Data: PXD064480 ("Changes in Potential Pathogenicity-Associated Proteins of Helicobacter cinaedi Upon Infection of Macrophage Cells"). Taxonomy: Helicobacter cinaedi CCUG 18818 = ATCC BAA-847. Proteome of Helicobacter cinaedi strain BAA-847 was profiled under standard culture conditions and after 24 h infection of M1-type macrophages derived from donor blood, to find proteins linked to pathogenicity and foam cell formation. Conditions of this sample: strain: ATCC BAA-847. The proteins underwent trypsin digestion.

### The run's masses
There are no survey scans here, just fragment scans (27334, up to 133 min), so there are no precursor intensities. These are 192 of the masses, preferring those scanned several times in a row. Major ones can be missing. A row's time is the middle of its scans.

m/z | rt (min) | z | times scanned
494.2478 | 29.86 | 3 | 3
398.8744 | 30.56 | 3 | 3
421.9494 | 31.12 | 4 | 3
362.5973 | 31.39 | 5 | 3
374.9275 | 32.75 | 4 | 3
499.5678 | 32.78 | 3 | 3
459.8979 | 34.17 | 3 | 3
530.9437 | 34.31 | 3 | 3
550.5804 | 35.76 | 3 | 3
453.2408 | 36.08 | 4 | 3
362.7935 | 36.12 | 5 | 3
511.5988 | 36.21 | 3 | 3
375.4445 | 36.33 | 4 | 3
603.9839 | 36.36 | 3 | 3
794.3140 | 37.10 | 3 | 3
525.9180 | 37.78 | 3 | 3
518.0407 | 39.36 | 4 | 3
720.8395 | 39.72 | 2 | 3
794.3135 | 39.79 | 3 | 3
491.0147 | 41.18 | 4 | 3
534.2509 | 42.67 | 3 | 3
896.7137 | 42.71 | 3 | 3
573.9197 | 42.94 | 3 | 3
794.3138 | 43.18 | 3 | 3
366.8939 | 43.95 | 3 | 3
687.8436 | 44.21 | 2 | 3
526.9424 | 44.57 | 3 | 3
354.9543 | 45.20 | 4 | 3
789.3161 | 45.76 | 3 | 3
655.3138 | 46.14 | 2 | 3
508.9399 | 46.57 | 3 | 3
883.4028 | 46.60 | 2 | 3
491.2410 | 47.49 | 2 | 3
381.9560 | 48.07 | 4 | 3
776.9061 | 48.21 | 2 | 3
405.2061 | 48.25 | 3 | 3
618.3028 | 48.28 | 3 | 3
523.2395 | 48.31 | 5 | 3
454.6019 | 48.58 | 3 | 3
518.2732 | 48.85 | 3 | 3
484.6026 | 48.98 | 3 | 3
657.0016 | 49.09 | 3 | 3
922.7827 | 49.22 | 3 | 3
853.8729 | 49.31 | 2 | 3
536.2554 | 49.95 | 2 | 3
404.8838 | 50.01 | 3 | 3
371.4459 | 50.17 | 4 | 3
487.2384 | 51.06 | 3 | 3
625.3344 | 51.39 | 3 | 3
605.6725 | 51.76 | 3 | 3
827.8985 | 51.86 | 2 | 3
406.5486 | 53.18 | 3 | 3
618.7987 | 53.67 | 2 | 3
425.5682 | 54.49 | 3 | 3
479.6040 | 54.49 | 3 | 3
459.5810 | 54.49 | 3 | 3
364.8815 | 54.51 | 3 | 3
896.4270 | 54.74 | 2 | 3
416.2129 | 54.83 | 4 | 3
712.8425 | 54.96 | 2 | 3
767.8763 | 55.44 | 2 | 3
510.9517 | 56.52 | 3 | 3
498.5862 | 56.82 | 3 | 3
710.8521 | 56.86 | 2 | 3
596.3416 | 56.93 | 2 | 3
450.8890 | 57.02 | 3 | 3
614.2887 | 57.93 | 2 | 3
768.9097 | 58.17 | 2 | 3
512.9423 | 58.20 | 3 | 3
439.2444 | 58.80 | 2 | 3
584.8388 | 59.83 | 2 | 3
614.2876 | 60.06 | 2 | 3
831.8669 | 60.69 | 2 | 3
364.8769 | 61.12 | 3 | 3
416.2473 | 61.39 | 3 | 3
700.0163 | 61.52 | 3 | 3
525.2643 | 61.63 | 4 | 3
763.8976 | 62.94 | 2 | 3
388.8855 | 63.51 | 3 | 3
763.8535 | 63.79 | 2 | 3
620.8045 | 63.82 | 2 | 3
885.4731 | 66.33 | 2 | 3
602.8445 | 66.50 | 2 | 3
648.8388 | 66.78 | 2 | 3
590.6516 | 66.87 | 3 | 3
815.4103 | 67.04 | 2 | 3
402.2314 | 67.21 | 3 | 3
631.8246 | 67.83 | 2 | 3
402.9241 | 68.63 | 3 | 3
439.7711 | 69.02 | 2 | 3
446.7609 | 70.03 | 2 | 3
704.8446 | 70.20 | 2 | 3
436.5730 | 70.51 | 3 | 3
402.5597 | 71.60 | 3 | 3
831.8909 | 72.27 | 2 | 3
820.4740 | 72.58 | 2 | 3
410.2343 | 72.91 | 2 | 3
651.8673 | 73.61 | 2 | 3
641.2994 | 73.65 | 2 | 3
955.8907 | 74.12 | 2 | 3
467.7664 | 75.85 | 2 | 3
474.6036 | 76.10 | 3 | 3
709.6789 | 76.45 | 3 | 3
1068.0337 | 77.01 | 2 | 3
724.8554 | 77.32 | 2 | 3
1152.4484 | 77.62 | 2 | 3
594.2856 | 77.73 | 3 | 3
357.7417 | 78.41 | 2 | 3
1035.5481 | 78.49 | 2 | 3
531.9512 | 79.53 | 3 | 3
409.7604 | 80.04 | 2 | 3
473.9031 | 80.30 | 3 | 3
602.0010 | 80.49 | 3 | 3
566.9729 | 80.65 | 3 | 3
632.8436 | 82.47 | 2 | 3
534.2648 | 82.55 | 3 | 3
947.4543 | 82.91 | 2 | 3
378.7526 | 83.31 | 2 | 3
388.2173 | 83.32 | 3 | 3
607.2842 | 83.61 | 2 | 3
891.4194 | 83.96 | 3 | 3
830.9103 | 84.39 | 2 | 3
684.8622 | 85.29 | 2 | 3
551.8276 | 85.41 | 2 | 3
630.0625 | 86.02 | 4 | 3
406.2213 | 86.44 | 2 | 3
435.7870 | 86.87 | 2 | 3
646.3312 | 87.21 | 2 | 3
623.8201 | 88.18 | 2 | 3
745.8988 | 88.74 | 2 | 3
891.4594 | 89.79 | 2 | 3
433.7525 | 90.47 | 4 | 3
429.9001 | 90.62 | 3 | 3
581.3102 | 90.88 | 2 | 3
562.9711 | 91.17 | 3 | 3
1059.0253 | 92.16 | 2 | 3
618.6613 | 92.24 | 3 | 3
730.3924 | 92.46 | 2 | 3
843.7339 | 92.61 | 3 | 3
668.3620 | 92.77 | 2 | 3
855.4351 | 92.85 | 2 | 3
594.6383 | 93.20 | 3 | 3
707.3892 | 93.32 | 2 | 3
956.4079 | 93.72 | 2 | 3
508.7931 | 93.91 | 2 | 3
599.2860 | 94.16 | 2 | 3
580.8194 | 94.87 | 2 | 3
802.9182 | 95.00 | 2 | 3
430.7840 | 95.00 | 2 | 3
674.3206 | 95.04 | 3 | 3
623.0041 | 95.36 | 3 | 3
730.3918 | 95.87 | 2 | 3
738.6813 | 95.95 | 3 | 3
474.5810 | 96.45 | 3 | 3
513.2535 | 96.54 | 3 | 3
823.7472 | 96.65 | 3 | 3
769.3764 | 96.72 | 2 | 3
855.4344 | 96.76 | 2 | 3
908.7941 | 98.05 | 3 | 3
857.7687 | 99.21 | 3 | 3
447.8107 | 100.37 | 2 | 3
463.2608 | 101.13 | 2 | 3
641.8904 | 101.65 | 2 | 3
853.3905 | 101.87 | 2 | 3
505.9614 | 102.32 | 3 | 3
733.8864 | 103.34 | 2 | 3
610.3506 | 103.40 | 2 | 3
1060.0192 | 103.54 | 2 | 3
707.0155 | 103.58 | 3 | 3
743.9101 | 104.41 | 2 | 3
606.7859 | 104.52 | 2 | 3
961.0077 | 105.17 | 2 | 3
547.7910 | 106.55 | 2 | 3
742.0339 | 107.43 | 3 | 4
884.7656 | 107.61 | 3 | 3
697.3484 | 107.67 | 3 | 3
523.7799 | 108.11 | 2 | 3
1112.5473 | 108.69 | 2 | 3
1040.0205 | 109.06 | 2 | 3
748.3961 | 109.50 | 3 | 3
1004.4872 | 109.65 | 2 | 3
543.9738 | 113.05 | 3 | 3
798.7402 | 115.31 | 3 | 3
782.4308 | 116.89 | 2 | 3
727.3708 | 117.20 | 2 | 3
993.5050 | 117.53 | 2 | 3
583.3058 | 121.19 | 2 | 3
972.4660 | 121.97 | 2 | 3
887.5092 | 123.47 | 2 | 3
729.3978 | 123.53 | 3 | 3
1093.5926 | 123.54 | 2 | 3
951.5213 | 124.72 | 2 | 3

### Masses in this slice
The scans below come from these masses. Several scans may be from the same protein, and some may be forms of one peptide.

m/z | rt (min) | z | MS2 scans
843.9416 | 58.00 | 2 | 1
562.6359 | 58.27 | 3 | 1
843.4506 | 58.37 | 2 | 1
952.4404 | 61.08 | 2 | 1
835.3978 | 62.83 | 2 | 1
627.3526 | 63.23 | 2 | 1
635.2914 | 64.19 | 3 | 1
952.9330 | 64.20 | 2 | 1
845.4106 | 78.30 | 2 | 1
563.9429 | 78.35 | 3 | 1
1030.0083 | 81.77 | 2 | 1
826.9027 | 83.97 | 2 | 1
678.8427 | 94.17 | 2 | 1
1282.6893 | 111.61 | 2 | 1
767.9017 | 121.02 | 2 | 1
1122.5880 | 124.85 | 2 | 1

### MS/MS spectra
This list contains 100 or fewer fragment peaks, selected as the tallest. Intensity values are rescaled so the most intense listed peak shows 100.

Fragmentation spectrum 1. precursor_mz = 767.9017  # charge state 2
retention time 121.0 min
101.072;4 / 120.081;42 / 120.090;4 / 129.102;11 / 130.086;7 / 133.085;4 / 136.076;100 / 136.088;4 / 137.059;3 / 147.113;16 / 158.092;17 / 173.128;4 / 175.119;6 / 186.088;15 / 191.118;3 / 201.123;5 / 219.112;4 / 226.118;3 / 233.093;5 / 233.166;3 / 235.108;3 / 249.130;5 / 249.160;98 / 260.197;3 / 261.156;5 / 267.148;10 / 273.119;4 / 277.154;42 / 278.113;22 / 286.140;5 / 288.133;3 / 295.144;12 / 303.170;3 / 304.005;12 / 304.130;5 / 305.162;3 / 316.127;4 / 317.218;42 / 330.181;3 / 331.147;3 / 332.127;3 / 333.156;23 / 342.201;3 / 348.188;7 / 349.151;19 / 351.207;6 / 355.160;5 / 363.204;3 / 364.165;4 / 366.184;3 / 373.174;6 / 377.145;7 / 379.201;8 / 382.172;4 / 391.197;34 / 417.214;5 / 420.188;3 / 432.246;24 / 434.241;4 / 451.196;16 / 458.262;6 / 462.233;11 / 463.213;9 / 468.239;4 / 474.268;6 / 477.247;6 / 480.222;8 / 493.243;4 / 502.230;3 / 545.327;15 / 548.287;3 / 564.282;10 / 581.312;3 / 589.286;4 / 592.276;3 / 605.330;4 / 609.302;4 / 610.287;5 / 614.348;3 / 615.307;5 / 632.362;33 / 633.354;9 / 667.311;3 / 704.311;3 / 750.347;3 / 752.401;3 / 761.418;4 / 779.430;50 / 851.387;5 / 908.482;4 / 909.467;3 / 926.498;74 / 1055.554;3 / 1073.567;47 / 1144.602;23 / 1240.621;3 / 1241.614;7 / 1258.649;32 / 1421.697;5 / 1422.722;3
Proposed peptide: LYNAFFFSLDGIK - firm
Protein: Diacylglycerol kinase (dgkA, A0AAI8QGL5)
Marked peaks:
- 120.08: immonium F
- 129.10: y1-H2O
- 130.09: y1-NH3
- 136.08: immonium Y
- 147.11: y1
- 158.09: int(NA-CO)
- 173.13: int(SL-CO)
- 186.09: int(NA)
- 191.12: int(AF-CO)
- 201.12: int(SL)
- 219.11: int(AF)
- 235.11: int(FS)
- 249.16: a2
- 260.20: y2
- 267.15: int(FF-CO)
- 277.15: b2
- 278.11: int(YN)
- 286.14: int(LDG)
- 295.14: int(FF)
- 317.22: y3
- 333.16: int(NAF)
- 349.15: int(YNA)
- 363.20: a3
- 373.17: int(SLDG)
- 391.20: b3
- 432.25: y4
- 434.24: a4
- 462.23: b4
- 480.22: int(NAFF)
- 545.33: y5
- 592.28: b5-NH3
- 609.30: b5
- 614.35: y6-H2O
- 632.36: y6
- 761.42: y7-H2O
- 779.43: y7
- 908.48: y8-H2O
- 909.47: y8-NH3
- 926.50: y8
- 1055.55: y9-H2O
- 1073.57: y9
- 1144.60: y10
- 1241.61: y11-NH3
- 1258.65: y11
- 1421.70: y12

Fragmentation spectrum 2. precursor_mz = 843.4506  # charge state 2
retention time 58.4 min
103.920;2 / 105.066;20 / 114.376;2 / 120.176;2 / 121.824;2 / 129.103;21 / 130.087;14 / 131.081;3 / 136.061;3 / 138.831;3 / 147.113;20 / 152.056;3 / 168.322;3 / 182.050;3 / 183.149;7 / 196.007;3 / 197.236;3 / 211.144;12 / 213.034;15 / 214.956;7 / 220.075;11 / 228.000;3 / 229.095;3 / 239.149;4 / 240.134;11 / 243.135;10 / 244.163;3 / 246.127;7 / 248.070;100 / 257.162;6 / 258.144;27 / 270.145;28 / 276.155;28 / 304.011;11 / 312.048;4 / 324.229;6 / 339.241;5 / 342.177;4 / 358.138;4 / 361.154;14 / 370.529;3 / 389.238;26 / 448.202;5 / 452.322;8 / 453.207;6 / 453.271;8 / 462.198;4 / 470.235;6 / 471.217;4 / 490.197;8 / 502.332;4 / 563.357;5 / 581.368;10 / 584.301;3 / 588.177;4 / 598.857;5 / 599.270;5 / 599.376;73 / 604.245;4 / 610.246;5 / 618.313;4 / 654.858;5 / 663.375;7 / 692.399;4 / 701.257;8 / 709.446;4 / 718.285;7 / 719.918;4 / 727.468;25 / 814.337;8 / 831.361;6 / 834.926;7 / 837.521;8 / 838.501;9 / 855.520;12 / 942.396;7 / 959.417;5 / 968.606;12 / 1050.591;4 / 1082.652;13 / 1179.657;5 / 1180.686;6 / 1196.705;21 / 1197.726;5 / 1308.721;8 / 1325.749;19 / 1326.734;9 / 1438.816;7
Proposed peptide: SC(+57.02)IENNLQKPIIEK - firm
Protein: Uncharacterized protein (HCBAA847_1551, A0AAI8MNJ4)
Marked peaks:
- 129.10: y1-H2O
- 130.09: y1-NH3
- 147.11: y1
- 183.15: int(PI-CO)
- 211.14: int(PI)
- 220.08: a2
- 229.10: int(NN)
- 243.14: int(IE)
- 248.07: b2
- 257.16: int(QK)
- 258.14: y2-H2O
- 276.16: y2
- 324.23: int(PII)
- 339.24: int(KPI)
- 342.18: int(NNL)
- 358.14: int(ENN)
- 361.15: b3
- 389.24: y3
- 452.32: int(KPII)
- 453.27: int(PIIE)
- 462.20: a4
- 470.24: int(NNLQ)
- 471.22: int(IENN)
- 490.20: b4
- 502.33: y4
- 581.37: y5-H2O
- 598.86: y10++
- 599.38: y5
- 604.25: b5
- 654.86: y11-NH3++
- 663.38: y11++
- 701.26: b6-NH3
- 718.29: b6
- 719.92: y12++
- 727.47: y6
- 814.34: b7-NH3
- 831.36: b7
- 834.93: parent-NH3++
- 837.52: y7-H2O
- 838.50: y7-NH3
- 855.52: y7
- 942.40: b8-NH3
- 959.42: b8
- 968.61: y8
- 1082.65: y9
- 1179.66: y10-NH3
- 1196.71: y10
- 1308.72: y11-NH3
- 1325.75: y11
- 1438.82: y12

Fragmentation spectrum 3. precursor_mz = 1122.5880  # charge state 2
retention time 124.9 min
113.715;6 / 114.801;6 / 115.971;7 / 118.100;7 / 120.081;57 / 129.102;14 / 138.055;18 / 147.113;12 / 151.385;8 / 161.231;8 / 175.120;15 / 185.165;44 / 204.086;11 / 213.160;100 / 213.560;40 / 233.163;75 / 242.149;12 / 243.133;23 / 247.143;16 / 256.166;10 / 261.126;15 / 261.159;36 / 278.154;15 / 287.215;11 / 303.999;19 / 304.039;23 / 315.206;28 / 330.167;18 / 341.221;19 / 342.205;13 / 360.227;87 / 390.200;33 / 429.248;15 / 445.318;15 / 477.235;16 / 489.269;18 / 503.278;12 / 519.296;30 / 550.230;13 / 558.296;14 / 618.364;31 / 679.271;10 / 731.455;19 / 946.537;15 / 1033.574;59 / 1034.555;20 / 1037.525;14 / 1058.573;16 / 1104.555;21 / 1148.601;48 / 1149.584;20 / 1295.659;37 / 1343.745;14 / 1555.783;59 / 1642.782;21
Proposed peptide: LVFIESPYFN(+0.98)SSQLVQLMK - firm
Protein: Uncharacterized protein (HCBAA847_1551, A0AAI8MNJ4)
Marked peaks:
- 120.08: immonium F
- 129.10: y1-H2O
- 147.11: y1
- 185.17: a2
- 213.16: b2
- 233.16: int(FI-CO)
- 242.15: int(QL)
- 243.13: int(IE)
- 247.14: int(VF)
- 261.13: y2-NH3
- 261.16: int(FI)
- 278.15: y2
- 330.17: int(IES)
- 360.23: b3
- 390.20: int(FIE)
- 477.24: int(FIES)
- 489.27: int(VFIE)
- 519.30: y4
- 618.36: y5
- 731.46: y6
- 946.54: y8
- 1033.57: y9
- 1148.60: y10
- 1295.66: y11
- 1555.78: y13

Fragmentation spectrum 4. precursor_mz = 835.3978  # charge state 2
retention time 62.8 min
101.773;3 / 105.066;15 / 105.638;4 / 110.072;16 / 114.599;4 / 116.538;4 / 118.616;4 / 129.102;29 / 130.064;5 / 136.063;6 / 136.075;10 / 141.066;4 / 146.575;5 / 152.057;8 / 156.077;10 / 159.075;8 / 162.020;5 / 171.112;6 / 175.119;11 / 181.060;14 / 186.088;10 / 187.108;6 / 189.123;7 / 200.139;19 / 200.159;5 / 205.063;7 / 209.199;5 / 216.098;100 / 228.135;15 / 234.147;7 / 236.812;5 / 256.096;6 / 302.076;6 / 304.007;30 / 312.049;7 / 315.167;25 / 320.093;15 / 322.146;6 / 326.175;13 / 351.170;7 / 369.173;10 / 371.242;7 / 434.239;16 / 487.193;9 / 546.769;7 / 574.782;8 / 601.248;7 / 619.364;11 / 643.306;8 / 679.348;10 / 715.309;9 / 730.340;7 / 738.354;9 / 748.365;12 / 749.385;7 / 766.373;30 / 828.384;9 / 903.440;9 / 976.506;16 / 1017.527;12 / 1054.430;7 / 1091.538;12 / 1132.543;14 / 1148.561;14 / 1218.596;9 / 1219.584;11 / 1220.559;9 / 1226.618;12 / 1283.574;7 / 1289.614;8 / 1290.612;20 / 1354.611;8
Proposed peptide: KAYASASSPIDGM(+15.99)ANLG via the M+1 peak - firm
Protein: Thiazole synthase (thiG, A0AAI8QGZ0)
Marked peaks:
- 136.08: immonium Y
- 171.11: y2-H2O
- 189.12: y2
- 200.14: b2
- 320.09: int(DGM(+15.99))
- 434.24: b4
- 574.78: b12++
- 679.35: b7
- 748.37: b8-H2O
- 766.37: b8
- 976.51: b10
- 1091.54: b11
- 1148.56: b12

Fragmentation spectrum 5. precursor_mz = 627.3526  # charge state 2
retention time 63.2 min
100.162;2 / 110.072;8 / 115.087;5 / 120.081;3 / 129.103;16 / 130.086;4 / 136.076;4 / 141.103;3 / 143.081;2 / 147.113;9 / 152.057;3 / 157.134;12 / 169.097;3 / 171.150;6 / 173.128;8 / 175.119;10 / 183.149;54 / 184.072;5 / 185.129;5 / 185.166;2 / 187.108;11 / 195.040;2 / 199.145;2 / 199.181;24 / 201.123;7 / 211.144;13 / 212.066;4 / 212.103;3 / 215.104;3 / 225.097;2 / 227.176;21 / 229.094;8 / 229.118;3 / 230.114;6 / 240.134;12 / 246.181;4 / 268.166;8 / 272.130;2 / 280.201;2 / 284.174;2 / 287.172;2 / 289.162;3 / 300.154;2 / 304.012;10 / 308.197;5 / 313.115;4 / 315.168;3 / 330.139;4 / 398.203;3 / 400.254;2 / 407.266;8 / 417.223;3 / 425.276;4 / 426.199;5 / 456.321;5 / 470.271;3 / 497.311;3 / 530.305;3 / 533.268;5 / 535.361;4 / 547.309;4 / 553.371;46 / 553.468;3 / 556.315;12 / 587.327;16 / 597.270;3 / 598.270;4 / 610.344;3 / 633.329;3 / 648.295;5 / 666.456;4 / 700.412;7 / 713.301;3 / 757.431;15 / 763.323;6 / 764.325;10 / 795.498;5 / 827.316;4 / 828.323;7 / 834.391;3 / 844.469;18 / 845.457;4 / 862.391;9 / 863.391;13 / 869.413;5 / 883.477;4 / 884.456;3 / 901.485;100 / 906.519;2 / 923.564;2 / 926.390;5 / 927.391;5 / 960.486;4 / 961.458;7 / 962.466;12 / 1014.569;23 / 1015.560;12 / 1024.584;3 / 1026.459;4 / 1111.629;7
Proposed peptide: AAPIGSGLGIQNR - firm
Protein: Thiazole synthase (thiG, A0AAI8QGZ0)
Marked peaks:
- 115.09: a2
- 143.08: b2
- 175.12: y1
- 240.13: b3
- 268.17: int(PIG)
- 289.16: y2
- 315.17: int(IGSG)
- 417.22: y3
- 530.31: y4
- 547.31: y11-H2O++
- 556.32: y11++
- 587.33: y5
- 700.41: y6
- 757.43: y7
- 844.47: y8
- 883.48: y9-H2O
- 884.46: y9-NH3
- 901.49: y9
- 1014.57: y10
- 1111.63: y11

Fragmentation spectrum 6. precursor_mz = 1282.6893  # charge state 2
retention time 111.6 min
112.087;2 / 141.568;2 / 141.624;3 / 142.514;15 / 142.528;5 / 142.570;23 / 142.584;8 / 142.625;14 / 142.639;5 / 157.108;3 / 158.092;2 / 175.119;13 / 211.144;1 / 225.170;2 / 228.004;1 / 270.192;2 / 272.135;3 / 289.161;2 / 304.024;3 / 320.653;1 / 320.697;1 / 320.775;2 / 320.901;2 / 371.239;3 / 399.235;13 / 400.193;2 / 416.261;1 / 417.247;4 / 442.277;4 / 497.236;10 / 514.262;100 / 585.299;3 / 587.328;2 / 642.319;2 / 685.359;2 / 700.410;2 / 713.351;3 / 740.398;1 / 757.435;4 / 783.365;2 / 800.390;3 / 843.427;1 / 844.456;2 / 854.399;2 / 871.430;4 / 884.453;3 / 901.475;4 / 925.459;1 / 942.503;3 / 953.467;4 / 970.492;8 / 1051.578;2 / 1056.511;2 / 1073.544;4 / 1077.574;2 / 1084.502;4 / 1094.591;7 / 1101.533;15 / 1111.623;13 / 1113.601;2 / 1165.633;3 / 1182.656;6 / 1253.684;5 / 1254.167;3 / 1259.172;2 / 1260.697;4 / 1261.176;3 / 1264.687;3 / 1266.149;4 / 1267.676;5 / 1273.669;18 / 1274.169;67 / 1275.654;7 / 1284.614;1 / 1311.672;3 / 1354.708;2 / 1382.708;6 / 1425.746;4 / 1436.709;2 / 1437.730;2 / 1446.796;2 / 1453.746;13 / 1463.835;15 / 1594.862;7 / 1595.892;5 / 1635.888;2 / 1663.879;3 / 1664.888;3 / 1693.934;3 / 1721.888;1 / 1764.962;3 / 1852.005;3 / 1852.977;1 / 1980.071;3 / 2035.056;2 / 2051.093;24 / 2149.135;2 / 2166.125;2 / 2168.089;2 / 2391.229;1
Relative to scan 5, the neutral mass is about 1310.67 Da heavier. Shared peaks include scan 5's y1, y2, y5, y6, y7, y8, y9 and y11. Moved by the same mass: that scan's b2 to 1453.75 (b15 here).
Proposed peptide: RLEDAGASAVMPLAAPIGSGLGIQNR - firm
Protein: Thiazole synthase (thiG, A0AAI8QGZ0)
Marked peaks:
- 112.09: immonium R-NH3
- 157.11: y1-H2O
- 158.09: y1-NH3
- 175.12: y1
- 211.14: int(PL)
- 270.19: b2
- 272.14: y2-NH3
- 289.16: y2
- 371.24: a3
- 399.24: b3
- 400.19: y3-NH3
- 497.24: b4-NH3
- 514.26: b4
- 585.30: b5
- 587.33: y5
- 642.32: b6
- 685.36: a7
- 700.41: y6
- 713.35: b7
- 740.40: y7-NH3
- 757.44: y7
- 783.37: b8-NH3
- 800.39: b8
- 843.43: a9
- 844.46: y8
- 854.40: b9-NH3
- 871.43: b9
- 884.45: y9-NH3
- 901.48: y9
- 942.50: a10
- 953.47: b10-NH3
- 970.49: b10
- 1073.54: a11
- 1084.50: b11-NH3
- 1094.59: y11-NH3
- 1101.53: b11
- 1111.62: y11
- 1165.63: y12-NH3
- 1182.66: y12
- 1253.68: y13
- 1273.67: parent-H2O++
- 1274.17: parent-NH3++
- 1311.67: b13
- 1354.71: a14
- 1382.71: b14
- 1425.75: a15
- 1436.71: b15-NH3
- 1446.80: y15-NH3
- 1453.75: b15
- 1463.84: y15
- 1594.86: y16
- 1635.89: a17
- 1663.88: b17
- 1664.89: b17 M+1
- 1693.93: y17
- 1764.96: y18
- 1852.01: y19
- 1980.07: y21
- 2035.06: b22
- 2051.09: y22
- 2166.13: y23
- 2391.23: y25-NH3

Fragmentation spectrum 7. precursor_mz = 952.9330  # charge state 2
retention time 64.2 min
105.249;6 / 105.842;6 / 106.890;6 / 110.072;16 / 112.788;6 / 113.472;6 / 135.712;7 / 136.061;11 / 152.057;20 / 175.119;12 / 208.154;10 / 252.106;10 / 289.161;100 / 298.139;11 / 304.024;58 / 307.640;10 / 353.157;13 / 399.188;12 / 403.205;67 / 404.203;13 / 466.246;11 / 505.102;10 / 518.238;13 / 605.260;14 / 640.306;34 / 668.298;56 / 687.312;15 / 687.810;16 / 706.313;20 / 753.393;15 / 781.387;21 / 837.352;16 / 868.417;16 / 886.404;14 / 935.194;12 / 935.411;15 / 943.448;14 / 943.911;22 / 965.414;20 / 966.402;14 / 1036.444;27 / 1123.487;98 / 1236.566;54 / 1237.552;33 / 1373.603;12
Proposed peptide: DSITNHLSAQMTSN(+0.98)NNR via the M+1 peak - speculative; DSITNHLSAQMTSNN(+0.98)NR via the M+1 peak - speculative
Protein: Uncharacterized protein (HCBAA847_1551, A0AAI8MNJ4), if the peptide is right
Marked peaks for the leading candidate:
- 110.07: immonium H
- 175.12: y1
- 289.16: y2
- 298.14: b3-H2O
- 353.16: int(TNH)
- 399.19: b4-H2O
- 403.21: y3
- 518.24: y4
- 605.26: y5
- 640.31: a6
- 668.30: b6
- 687.31: y12++
- 687.81: y12++ M+1
- 706.31: y6
- 753.39: a7
- 781.39: b7
- 837.35: y7
- 868.42: b8
- 886.40: y16-NH3++
- 943.91: parent-NH3++
- 965.41: y8
- 1036.44: y9
- 1123.49: y10
- 1236.57: y11
- 1373.60: y12

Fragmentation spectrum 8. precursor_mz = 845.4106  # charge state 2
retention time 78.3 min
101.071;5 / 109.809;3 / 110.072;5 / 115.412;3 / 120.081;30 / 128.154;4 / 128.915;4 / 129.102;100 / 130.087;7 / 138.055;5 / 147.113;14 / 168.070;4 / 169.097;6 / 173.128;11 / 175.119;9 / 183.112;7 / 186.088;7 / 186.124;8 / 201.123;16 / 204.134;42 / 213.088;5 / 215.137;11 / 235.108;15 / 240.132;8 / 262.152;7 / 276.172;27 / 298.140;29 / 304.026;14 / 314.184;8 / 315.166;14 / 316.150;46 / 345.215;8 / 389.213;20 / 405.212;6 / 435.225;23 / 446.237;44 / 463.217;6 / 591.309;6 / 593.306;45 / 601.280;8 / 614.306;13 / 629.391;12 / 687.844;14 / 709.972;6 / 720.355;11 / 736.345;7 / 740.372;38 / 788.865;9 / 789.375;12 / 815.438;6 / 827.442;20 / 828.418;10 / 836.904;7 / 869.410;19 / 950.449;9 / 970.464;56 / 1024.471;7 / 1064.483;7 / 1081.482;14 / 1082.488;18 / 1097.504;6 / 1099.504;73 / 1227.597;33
Proposed peptide: LSDFKETEFFGGQGK - firm
Protein: Uncharacterized protein (HCBAA847_1551, A0AAI8MNJ4)
Marked peaks:
- 101.07: immonium Q
- 120.08: immonium F
- 129.10: y1-H2O
- 130.09: y1-NH3
- 147.11: y1
- 173.13: a2
- 183.11: b2-H2O
- 186.09: int(GQ)
- 186.12: y2-H2O
- 201.12: b2
- 204.13: y2
- 276.17: int(FK)
- 298.14: b3-H2O
- 314.18: y3-H2O
- 315.17: y3-NH3
- 316.15: b3
- 389.21: y4
- 405.21: int(FKE)
- 435.23: a4
- 446.24: y5
- 463.22: b4
- 591.31: b5
- 593.31: y6
- 614.31: y11++
- 687.84: y12++
- 720.36: b6
- 736.35: y13-H2O++
- 740.37: y7
- 788.87: y14++
- 836.90: parent-NH3++
- 869.41: y8
- 950.45: b8
- 970.46: y9
- 1081.48: y10-H2O
- 1082.49: y10-NH3
- 1097.50: b9
- 1099.50: y10
- 1227.60: y11

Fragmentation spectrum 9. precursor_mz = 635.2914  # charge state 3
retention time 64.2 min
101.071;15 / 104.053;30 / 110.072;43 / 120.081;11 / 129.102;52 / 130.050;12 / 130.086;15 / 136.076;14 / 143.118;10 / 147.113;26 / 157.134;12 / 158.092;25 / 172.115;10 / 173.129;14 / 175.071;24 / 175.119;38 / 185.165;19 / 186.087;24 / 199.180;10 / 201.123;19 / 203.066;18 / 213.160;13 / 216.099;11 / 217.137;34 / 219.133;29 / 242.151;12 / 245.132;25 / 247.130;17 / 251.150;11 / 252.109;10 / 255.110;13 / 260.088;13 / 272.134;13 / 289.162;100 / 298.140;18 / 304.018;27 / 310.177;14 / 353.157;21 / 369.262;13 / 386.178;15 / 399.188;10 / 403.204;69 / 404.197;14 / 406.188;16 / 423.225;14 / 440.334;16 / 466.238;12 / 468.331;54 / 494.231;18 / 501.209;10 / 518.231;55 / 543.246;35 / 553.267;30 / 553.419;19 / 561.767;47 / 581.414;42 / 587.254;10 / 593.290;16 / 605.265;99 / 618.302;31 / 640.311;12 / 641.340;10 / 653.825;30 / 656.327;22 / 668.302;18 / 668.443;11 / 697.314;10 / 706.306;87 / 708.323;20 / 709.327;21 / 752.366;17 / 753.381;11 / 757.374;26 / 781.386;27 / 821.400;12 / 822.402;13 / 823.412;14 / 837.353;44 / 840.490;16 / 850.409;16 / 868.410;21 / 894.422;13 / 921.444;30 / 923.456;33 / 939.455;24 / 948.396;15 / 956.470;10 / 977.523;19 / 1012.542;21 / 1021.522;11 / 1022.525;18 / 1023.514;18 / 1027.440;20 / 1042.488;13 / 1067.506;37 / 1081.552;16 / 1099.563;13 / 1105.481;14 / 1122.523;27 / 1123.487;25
Proposed peptide: DSITNHLSAQMTSN(+0.98)NNR - good; DSITNHLSAQMTSNN(+0.98)NR - speculative
Localization is not certain.
Protein: Uncharacterized protein (HCBAA847_1551, A0AAI8MNJ4)
Marked peaks for the leading candidate:
- 101.07: immonium Q
- 104.05: immonium M
- 110.07: immonium H
- 158.09: y1-NH3
- 173.13: int(SI-CO)
- 175.07: a2
- 175.12: y1
- 201.12: int(SI)
- 203.07: b2
- 216.10: int(TN)
- 251.15: int(HL)
- 252.11: int(NH)
- 272.13: y2-NH3
- 289.16: y2
- 298.14: b3-H2O
- 353.16: int(TNH)
- 386.18: y3-NH3
- 399.19: b4-H2O
- 403.20: y3
- 466.24: int(ITNH)
- 501.21: y4-NH3
- 518.23: y4
- 587.25: y5-H2O
- 605.27: y5
- 668.30: b6
- 706.31: y6
- 781.39: b7
- 837.35: y7
- 850.41: b8-H2O
- 868.41: b8
- 921.44: b9-H2O
- 939.46: b9
- 948.40: y8-NH3
- 1067.51: b10
- 1105.48: y10-H2O
- 1123.49: y10

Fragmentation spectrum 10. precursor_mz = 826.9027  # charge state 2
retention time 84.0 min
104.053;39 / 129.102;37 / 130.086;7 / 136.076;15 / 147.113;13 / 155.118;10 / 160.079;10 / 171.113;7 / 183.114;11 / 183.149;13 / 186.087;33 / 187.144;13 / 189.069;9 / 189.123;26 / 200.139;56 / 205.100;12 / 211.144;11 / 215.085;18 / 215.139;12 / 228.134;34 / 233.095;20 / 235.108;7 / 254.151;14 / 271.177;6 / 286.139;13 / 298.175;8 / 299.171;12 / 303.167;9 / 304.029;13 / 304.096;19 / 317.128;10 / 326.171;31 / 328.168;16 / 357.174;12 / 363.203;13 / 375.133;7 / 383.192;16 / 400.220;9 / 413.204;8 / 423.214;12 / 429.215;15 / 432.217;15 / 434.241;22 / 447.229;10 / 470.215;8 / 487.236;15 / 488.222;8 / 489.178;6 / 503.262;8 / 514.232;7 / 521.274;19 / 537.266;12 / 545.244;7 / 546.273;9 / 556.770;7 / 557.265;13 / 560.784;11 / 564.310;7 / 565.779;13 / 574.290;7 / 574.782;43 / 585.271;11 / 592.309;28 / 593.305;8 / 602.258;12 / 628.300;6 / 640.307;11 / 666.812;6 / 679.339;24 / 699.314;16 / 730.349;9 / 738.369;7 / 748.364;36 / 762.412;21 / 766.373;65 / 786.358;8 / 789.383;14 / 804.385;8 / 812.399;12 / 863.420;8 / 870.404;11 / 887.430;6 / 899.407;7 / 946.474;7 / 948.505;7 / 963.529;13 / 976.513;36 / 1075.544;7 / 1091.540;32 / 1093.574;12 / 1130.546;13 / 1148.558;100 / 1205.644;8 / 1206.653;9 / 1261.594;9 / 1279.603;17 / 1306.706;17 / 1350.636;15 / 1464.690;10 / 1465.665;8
Proposed peptide: KAYASASSPIDGMANLG - firm
Protein: Thiazole synthase (thiG, A0AAI8QGZ0)
Marked peaks:
- 104.05: immonium M
- 136.08: immonium Y
- 171.11: y2-H2O
- 183.11: b2-NH3
- 183.15: int(PI-CO)
- 186.09: int(AN)
- 189.07: int(GM)
- 189.12: y2
- 200.14: b2
- 211.14: int(PI)
- 228.13: int(NL)
- 235.11: int(AY)
- 286.14: y3-NH3
- 298.18: int(SPI)
- 299.17: int(ANL)
- 303.17: y3
- 304.10: int(DGM)
- 317.13: int(MAN)
- 326.17: int(PID)
- 357.17: y4-NH3
- 363.20: b3
- 375.13: int(DGMA)
- 383.19: int(PIDG)
- 413.20: int(SPID)
- 423.21: b9-H2O++
- 432.22: b9++
- 434.24: b4
- 488.22: y5-NH3
- 503.26: b5-H2O
- 514.23: int(PIDGM)
- 521.27: b5
- 537.27: b11-H2O++
- 545.24: y6-NH3
- 546.27: b11++
- 564.31: a6
- 565.78: b12-H2O++
- 574.78: b12++
- 585.27: int(PIDGMA)
- 592.31: b6
- 640.31: b13++
- 666.81: b14-H2O++
- 679.34: b7
- 748.36: b8-H2O
- 766.37: b8
- 789.38: b16++
- 863.42: b9
- 870.40: y9-NH3
- 887.43: y9
- 976.51: b10
- 1091.54: b11
- 1130.55: b12-H2O
- 1148.56: b12
- 1261.59: b13-H2O
- 1279.60: b13
- 1350.64: b14
- 1464.69: b15

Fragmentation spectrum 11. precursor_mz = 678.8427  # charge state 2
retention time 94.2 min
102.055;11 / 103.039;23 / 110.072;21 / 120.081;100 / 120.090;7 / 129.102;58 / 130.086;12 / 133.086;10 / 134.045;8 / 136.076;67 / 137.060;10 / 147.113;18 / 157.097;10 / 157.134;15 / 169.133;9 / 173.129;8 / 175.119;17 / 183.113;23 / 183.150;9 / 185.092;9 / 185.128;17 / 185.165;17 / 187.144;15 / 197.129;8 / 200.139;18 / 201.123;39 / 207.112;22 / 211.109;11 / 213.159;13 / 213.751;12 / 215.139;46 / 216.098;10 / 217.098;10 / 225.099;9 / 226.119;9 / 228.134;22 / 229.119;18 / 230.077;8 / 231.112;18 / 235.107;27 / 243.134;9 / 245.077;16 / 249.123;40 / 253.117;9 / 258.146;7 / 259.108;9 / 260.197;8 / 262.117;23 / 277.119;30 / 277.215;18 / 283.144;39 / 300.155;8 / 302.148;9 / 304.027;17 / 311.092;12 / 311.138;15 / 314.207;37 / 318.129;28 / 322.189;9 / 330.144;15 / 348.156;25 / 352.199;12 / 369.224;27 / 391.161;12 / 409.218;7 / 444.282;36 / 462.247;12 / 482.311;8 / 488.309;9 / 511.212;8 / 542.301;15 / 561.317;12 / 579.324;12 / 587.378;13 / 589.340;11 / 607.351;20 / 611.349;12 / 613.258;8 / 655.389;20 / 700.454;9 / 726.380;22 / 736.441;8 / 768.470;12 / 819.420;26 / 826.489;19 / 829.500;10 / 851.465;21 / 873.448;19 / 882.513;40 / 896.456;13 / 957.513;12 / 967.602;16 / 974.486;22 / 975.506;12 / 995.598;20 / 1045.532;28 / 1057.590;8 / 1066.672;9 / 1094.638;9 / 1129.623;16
Proposed peptide: no reliable match

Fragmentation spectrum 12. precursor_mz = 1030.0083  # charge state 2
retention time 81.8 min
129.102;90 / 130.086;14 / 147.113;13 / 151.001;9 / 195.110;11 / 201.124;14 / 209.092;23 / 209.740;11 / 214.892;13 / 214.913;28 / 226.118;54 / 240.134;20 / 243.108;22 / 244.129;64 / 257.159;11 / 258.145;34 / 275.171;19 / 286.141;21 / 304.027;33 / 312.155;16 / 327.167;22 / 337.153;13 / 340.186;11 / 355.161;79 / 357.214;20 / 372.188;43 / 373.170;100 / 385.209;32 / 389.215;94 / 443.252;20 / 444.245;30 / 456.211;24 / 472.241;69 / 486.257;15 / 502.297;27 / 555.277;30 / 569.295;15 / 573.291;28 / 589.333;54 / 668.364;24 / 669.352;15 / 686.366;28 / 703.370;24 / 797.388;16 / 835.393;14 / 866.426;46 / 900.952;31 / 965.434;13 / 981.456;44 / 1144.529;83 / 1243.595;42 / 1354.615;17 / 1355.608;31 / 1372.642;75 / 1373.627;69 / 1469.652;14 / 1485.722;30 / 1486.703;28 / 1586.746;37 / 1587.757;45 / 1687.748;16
Proposed peptide: DKEVTIEVYDYNSINQK via the M+1 peak - firm
Protein: Uncharacterized protein (HCBAA847_1551, A0AAI8MNJ4)
Marked peaks:
- 129.10: y1-H2O
- 130.09: y1-NH3
- 147.11: y1
- 201.12: int(VT)
- 226.12: b2-H2O
- 243.11: int(NQ)
- 244.13: b2
- 257.16: y2-H2O
- 258.15: y2-NH3
- 275.17: y2
- 355.16: b3-H2O
- 357.21: int(KEV)
- 372.19: y3-NH3
- 373.17: b3
- 389.22: y3
- 443.25: int(EVTI)
- 444.25: a4
- 472.24: b4
- 502.30: y4
- 555.28: b5-H2O
- 573.29: b5
- 589.33: y5
- 668.36: b6-H2O
- 669.35: b6-NH3
- 686.37: b6
- 703.37: y6
- 797.39: b7-H2O
- 835.39: b14++
- 866.43: y7
- 981.46: y8
- 1144.53: y9
- 1243.60: y10
- 1354.62: y11-H2O
- 1355.61: y11-NH3
- 1372.64: y11
- 1469.65: b12
- 1485.72: y12
- 1586.75: y13
- 1587.76: y13 M+1

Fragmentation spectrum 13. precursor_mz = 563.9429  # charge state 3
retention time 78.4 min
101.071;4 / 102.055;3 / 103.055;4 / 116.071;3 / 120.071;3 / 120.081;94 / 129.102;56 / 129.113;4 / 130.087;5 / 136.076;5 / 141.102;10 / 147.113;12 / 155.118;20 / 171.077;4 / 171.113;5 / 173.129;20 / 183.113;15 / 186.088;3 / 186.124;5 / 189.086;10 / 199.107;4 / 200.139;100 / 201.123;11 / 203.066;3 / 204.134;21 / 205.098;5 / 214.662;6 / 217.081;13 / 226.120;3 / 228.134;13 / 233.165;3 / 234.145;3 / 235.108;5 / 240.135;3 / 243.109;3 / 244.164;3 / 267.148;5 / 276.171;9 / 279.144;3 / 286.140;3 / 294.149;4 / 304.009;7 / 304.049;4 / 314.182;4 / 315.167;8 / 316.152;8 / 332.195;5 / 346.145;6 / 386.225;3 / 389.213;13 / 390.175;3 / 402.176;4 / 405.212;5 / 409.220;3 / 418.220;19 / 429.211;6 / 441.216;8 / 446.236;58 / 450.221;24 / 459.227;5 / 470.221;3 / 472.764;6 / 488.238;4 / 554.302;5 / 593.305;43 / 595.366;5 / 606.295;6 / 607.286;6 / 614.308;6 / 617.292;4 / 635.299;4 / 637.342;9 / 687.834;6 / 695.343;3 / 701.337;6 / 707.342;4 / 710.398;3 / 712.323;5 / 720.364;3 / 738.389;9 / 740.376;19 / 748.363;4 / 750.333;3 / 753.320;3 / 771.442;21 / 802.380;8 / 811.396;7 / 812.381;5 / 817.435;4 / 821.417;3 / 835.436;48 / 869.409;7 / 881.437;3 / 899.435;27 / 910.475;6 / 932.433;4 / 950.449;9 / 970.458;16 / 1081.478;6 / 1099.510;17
The same neutral mass as scan 8, in a different charge state and at about the same time. The peaks in common include that scan's y5, y6, y7, y8, y9, y10, y11++ and y12++.
Proposed peptide: LSDFKETEFFGGQGK - firm
Protein: Uncharacterized protein (HCBAA847_1551, A0AAI8MNJ4)
Marked peaks:
- 101.07: immonium Q
- 102.06: immonium E
- 120.08: immonium F
- 129.10: y1-H2O
- 130.09: y1-NH3
- 147.11: y1
- 173.13: a2
- 183.11: b2-H2O
- 186.12: y2-H2O
- 201.12: b2
- 204.13: y2
- 243.11: int(GGQ)
- 314.18: y3-H2O
- 315.17: y3-NH3
- 316.15: b3
- 332.20: y3
- 389.21: y4
- 390.18: int(FGGQ)
- 405.21: int(FKE)
- 429.21: y5-NH3
- 446.24: y5
- 488.24: int(KETE)
- 593.31: y6
- 614.31: y11++
- 687.83: y12++
- 720.36: b6
- 740.38: y7
- 821.42: b7
- 869.41: y8
- 932.43: b8-H2O
- 950.45: b8
- 970.46: y9
- 1081.48: y10-H2O
- 1099.51: y10
Probably mixed in: NIPTM(+15.99)LFM(+15.99)K (2+), giving b2 228.13, y2 294.15, y3 441.22, y4 554.30, y5 701.34, y6 802.38, y7 899.44

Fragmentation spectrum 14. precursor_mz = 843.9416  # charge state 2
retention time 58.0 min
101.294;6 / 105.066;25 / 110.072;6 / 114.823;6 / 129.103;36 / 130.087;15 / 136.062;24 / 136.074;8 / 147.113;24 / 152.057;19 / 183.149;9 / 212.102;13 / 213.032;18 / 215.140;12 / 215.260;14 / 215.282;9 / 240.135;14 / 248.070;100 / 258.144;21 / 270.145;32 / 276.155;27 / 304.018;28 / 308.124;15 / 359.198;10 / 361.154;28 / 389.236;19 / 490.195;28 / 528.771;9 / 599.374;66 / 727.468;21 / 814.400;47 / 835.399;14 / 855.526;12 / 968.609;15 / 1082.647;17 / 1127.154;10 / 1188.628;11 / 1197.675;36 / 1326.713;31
Against scan 2, this peptide measures about 0.98 Da heavier. Recurring here: that scan's y1, y2, y3, y5, y6, y7, y8 and y9. Moved by the same mass: scan 2's y10 to 1197.68, y11 to 1326.71.
Proposed peptide: SC(+57.02)IEN(+0.98)NLQKPIIEK - fair; SC(+57.02)IENN(+0.98)LQKPIIEK - speculative
Protein: Uncharacterized protein (HCBAA847_1551, A0AAI8MNJ4)
Marked peaks for the leading candidate:
- 129.10: y1-H2O
- 130.09: y1-NH3
- 147.11: y1
- 248.07: b2
- 258.14: y2-H2O
- 276.16: y2
- 361.15: b3
- 389.24: y3
- 490.20: b4
- 599.37: y5
- 727.47: y6
- 855.53: y7
- 968.61: y8
- 1082.65: y9
- 1197.68: y10
- 1326.71: y11

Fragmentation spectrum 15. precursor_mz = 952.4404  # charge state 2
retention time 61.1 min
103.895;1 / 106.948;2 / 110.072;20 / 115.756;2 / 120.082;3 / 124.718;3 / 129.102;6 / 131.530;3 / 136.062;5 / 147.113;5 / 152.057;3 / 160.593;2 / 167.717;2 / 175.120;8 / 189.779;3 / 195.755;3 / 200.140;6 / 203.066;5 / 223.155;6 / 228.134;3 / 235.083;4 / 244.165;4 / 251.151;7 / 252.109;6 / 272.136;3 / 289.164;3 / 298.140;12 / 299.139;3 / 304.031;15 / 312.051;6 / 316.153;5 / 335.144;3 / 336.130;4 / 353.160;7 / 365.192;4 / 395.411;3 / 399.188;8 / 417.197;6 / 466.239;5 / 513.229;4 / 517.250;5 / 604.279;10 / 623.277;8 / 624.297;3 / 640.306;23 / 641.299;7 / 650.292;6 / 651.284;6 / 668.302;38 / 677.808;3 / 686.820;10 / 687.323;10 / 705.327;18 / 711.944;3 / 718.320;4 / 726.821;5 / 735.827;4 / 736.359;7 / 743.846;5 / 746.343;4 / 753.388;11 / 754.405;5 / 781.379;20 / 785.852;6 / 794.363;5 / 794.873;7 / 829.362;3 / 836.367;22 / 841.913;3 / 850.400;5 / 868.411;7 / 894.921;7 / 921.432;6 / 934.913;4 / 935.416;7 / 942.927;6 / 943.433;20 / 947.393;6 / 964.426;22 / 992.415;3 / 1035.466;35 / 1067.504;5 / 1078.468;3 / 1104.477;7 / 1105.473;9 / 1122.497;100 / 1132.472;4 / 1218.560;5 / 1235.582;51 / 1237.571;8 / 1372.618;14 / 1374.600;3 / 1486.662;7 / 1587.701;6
Proposed peptide: DSITNHLSAQMTSNNNR via the M+1 peak - firm
Protein: Uncharacterized protein (HCBAA847_1551, A0AAI8MNJ4)
Marked peaks:
- 110.07: immonium H
- 175.12: y1
- 203.07: b2
- 223.16: int(HL-CO)
- 251.15: int(HL)
- 252.11: int(NH)
- 272.14: y2-NH3
- 289.16: y2
- 298.14: b3-H2O
- 316.15: b3
- 365.19: int(NHL)
- 399.19: b4-H2O
- 417.20: b4
- 466.24: int(ITNH)
- 513.23: b5-H2O
- 517.25: y4
- 604.28: y5
- 640.31: a6
- 641.30: b12-H2O++
- 650.29: b12++
- 651.28: b6-NH3
- 668.30: b6
- 677.81: y12-H2O++
- 686.82: y12++
- 687.32: y6-H2O
- 705.33: y6
- 743.85: y13++
- 753.39: a7
- 781.38: b7
- 785.85: y14-NH3++
- 794.36: y14++
- 836.37: y7
- 841.91: y15-H2O++
- 850.40: b8-H2O
- 868.41: b8
- 921.43: b9-H2O
- 942.93: parent-H2O++
- 943.43: parent-NH3++
- 947.39: y8-NH3
- 964.43: y8
- 1035.47: y9
- 1067.50: b10
- 1104.48: y10-H2O
- 1105.47: y10-NH3
- 1122.50: y10
- 1218.56: y11-NH3
- 1235.58: y11
- 1372.62: y12
- 1486.66: y13
- 1587.70: y14

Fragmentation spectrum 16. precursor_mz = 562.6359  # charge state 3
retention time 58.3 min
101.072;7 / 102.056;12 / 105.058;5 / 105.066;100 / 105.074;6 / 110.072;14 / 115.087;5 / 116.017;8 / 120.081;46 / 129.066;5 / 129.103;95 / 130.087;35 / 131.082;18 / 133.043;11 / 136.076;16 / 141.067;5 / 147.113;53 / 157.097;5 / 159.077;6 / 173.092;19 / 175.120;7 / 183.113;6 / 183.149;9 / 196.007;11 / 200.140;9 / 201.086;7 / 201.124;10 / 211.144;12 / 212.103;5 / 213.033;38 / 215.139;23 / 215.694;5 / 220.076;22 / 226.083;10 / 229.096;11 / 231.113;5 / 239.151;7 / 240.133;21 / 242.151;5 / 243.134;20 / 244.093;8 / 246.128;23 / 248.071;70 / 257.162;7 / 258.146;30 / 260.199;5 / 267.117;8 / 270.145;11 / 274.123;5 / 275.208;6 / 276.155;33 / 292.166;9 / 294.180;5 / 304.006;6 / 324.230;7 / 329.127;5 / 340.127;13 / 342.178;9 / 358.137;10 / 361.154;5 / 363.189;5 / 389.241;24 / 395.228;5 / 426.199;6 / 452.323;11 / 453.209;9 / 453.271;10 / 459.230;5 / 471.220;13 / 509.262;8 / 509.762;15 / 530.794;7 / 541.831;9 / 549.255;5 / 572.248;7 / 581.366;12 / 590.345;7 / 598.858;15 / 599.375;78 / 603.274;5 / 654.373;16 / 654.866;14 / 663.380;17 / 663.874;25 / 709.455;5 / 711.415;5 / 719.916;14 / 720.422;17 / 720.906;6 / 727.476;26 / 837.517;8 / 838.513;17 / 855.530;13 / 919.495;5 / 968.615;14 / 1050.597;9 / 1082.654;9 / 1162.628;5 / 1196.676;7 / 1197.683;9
Same neutral mass as scan 2, in a different charge state and at about the same time. Recurring here: scan 2's y5, y6, y7, y8, y9, y10++, y11++ and y12++.
Proposed peptide: SC(+57.02)IENNLQKPIIEK - firm
Protein: Uncharacterized protein (HCBAA847_1551, A0AAI8MNJ4)
Marked peaks:
- 101.07: immonium Q
- 102.06: immonium E
- 129.10: y1-H2O
- 130.09: y1-NH3
- 133.04: immonium C(cam)
- 147.11: y1
- 220.08: a2
- 248.07: b2
- 258.15: y2-H2O
- 276.16: y2
- 324.23: int(PII)
- 340.13: int(ENN-H2O)
- 342.18: int(NNL)
- 358.14: int(ENN)
- 361.15: b3
- 389.24: y3
- 452.32: int(KPII)
- 453.27: int(PIIE)
- 471.22: int(IENN)
- 541.83: y9++
- 581.37: y5-H2O
- 590.35: y10-NH3++
- 598.86: y10++
- 599.38: y5
- 654.37: y11-H2O++
- 654.87: y11-NH3++
- 663.38: y11++
- 709.46: y6-H2O
- 711.42: y12-NH3++
- 719.92: y12++
- 720.42: y12++ M+1
- 727.48: y6
- 837.52: y7-H2O
- 838.51: y7-NH3
- 855.53: y7
- 968.62: y8
- 1082.65: y9

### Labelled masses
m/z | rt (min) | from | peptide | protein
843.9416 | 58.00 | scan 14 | SC(+57.02)IEN(+0.98)NLQKPIIEK (uncertain) | Uncharacterized protein (A0AAI8MNJ4)
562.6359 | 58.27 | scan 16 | SC(+57.02)IENNLQKPIIEK | Uncharacterized protein (A0AAI8MNJ4)
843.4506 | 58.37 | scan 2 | SC(+57.02)IENNLQKPIIEK | Uncharacterized protein (A0AAI8MNJ4)
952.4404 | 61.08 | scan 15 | DSITNHLSAQMTSNNNR via the M+1 peak | Uncharacterized protein (A0AAI8MNJ4)
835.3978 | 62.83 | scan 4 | KAYASASSPIDGM(+15.99)ANLG via the M+1 peak | thiG
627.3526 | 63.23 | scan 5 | AAPIGSGLGIQNR | thiG
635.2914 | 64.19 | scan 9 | DSITNHLSAQMTSN(+0.98)NNR (site uncertain) | Uncharacterized protein (A0AAI8MNJ4)
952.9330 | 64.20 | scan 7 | DSITNHLSAQMTSN(+0.98)NNR via the M+1 peak (only a guess) | Uncharacterized protein (A0AAI8MNJ4), if the peptide is right
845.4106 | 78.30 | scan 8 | LSDFKETEFFGGQGK | Uncharacterized protein (A0AAI8MNJ4)
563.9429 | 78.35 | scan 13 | LSDFKETEFFGGQGK | Uncharacterized protein (A0AAI8MNJ4)
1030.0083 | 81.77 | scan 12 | DKEVTIEVYDYNSINQK via the M+1 peak | Uncharacterized protein (A0AAI8MNJ4)
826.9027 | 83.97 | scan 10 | KAYASASSPIDGMANLG | thiG
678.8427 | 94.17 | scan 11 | unknown | -
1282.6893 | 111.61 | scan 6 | RLEDAGASAVMPLAAPIGSGLGIQNR | thiG
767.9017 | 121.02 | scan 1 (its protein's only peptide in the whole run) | LYNAFFFSLDGIK | dgkA (rests on one peptide)
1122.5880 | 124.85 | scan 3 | LVFIESPYFN(+0.98)SSQLVQLMK | Uncharacterized protein (A0AAI8MNJ4)

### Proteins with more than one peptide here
- Scans 2, 3, 8, 9, 12, 13, 14, 15 and 16: 5 peptides of Uncharacterized protein (HCBAA847_1551, A0AAI8MNJ4). These scans cover residues 70-86, 148-176 and 349-384 of its 1202 residues. Scan 7 may belong here too.
- Scans 4, 5, 6 and 10: 3 peptides of Thiazole synthase (thiG, A0AAI8QGZ0). These scans cover residues 144-169 and 244-260 of its 260 residues.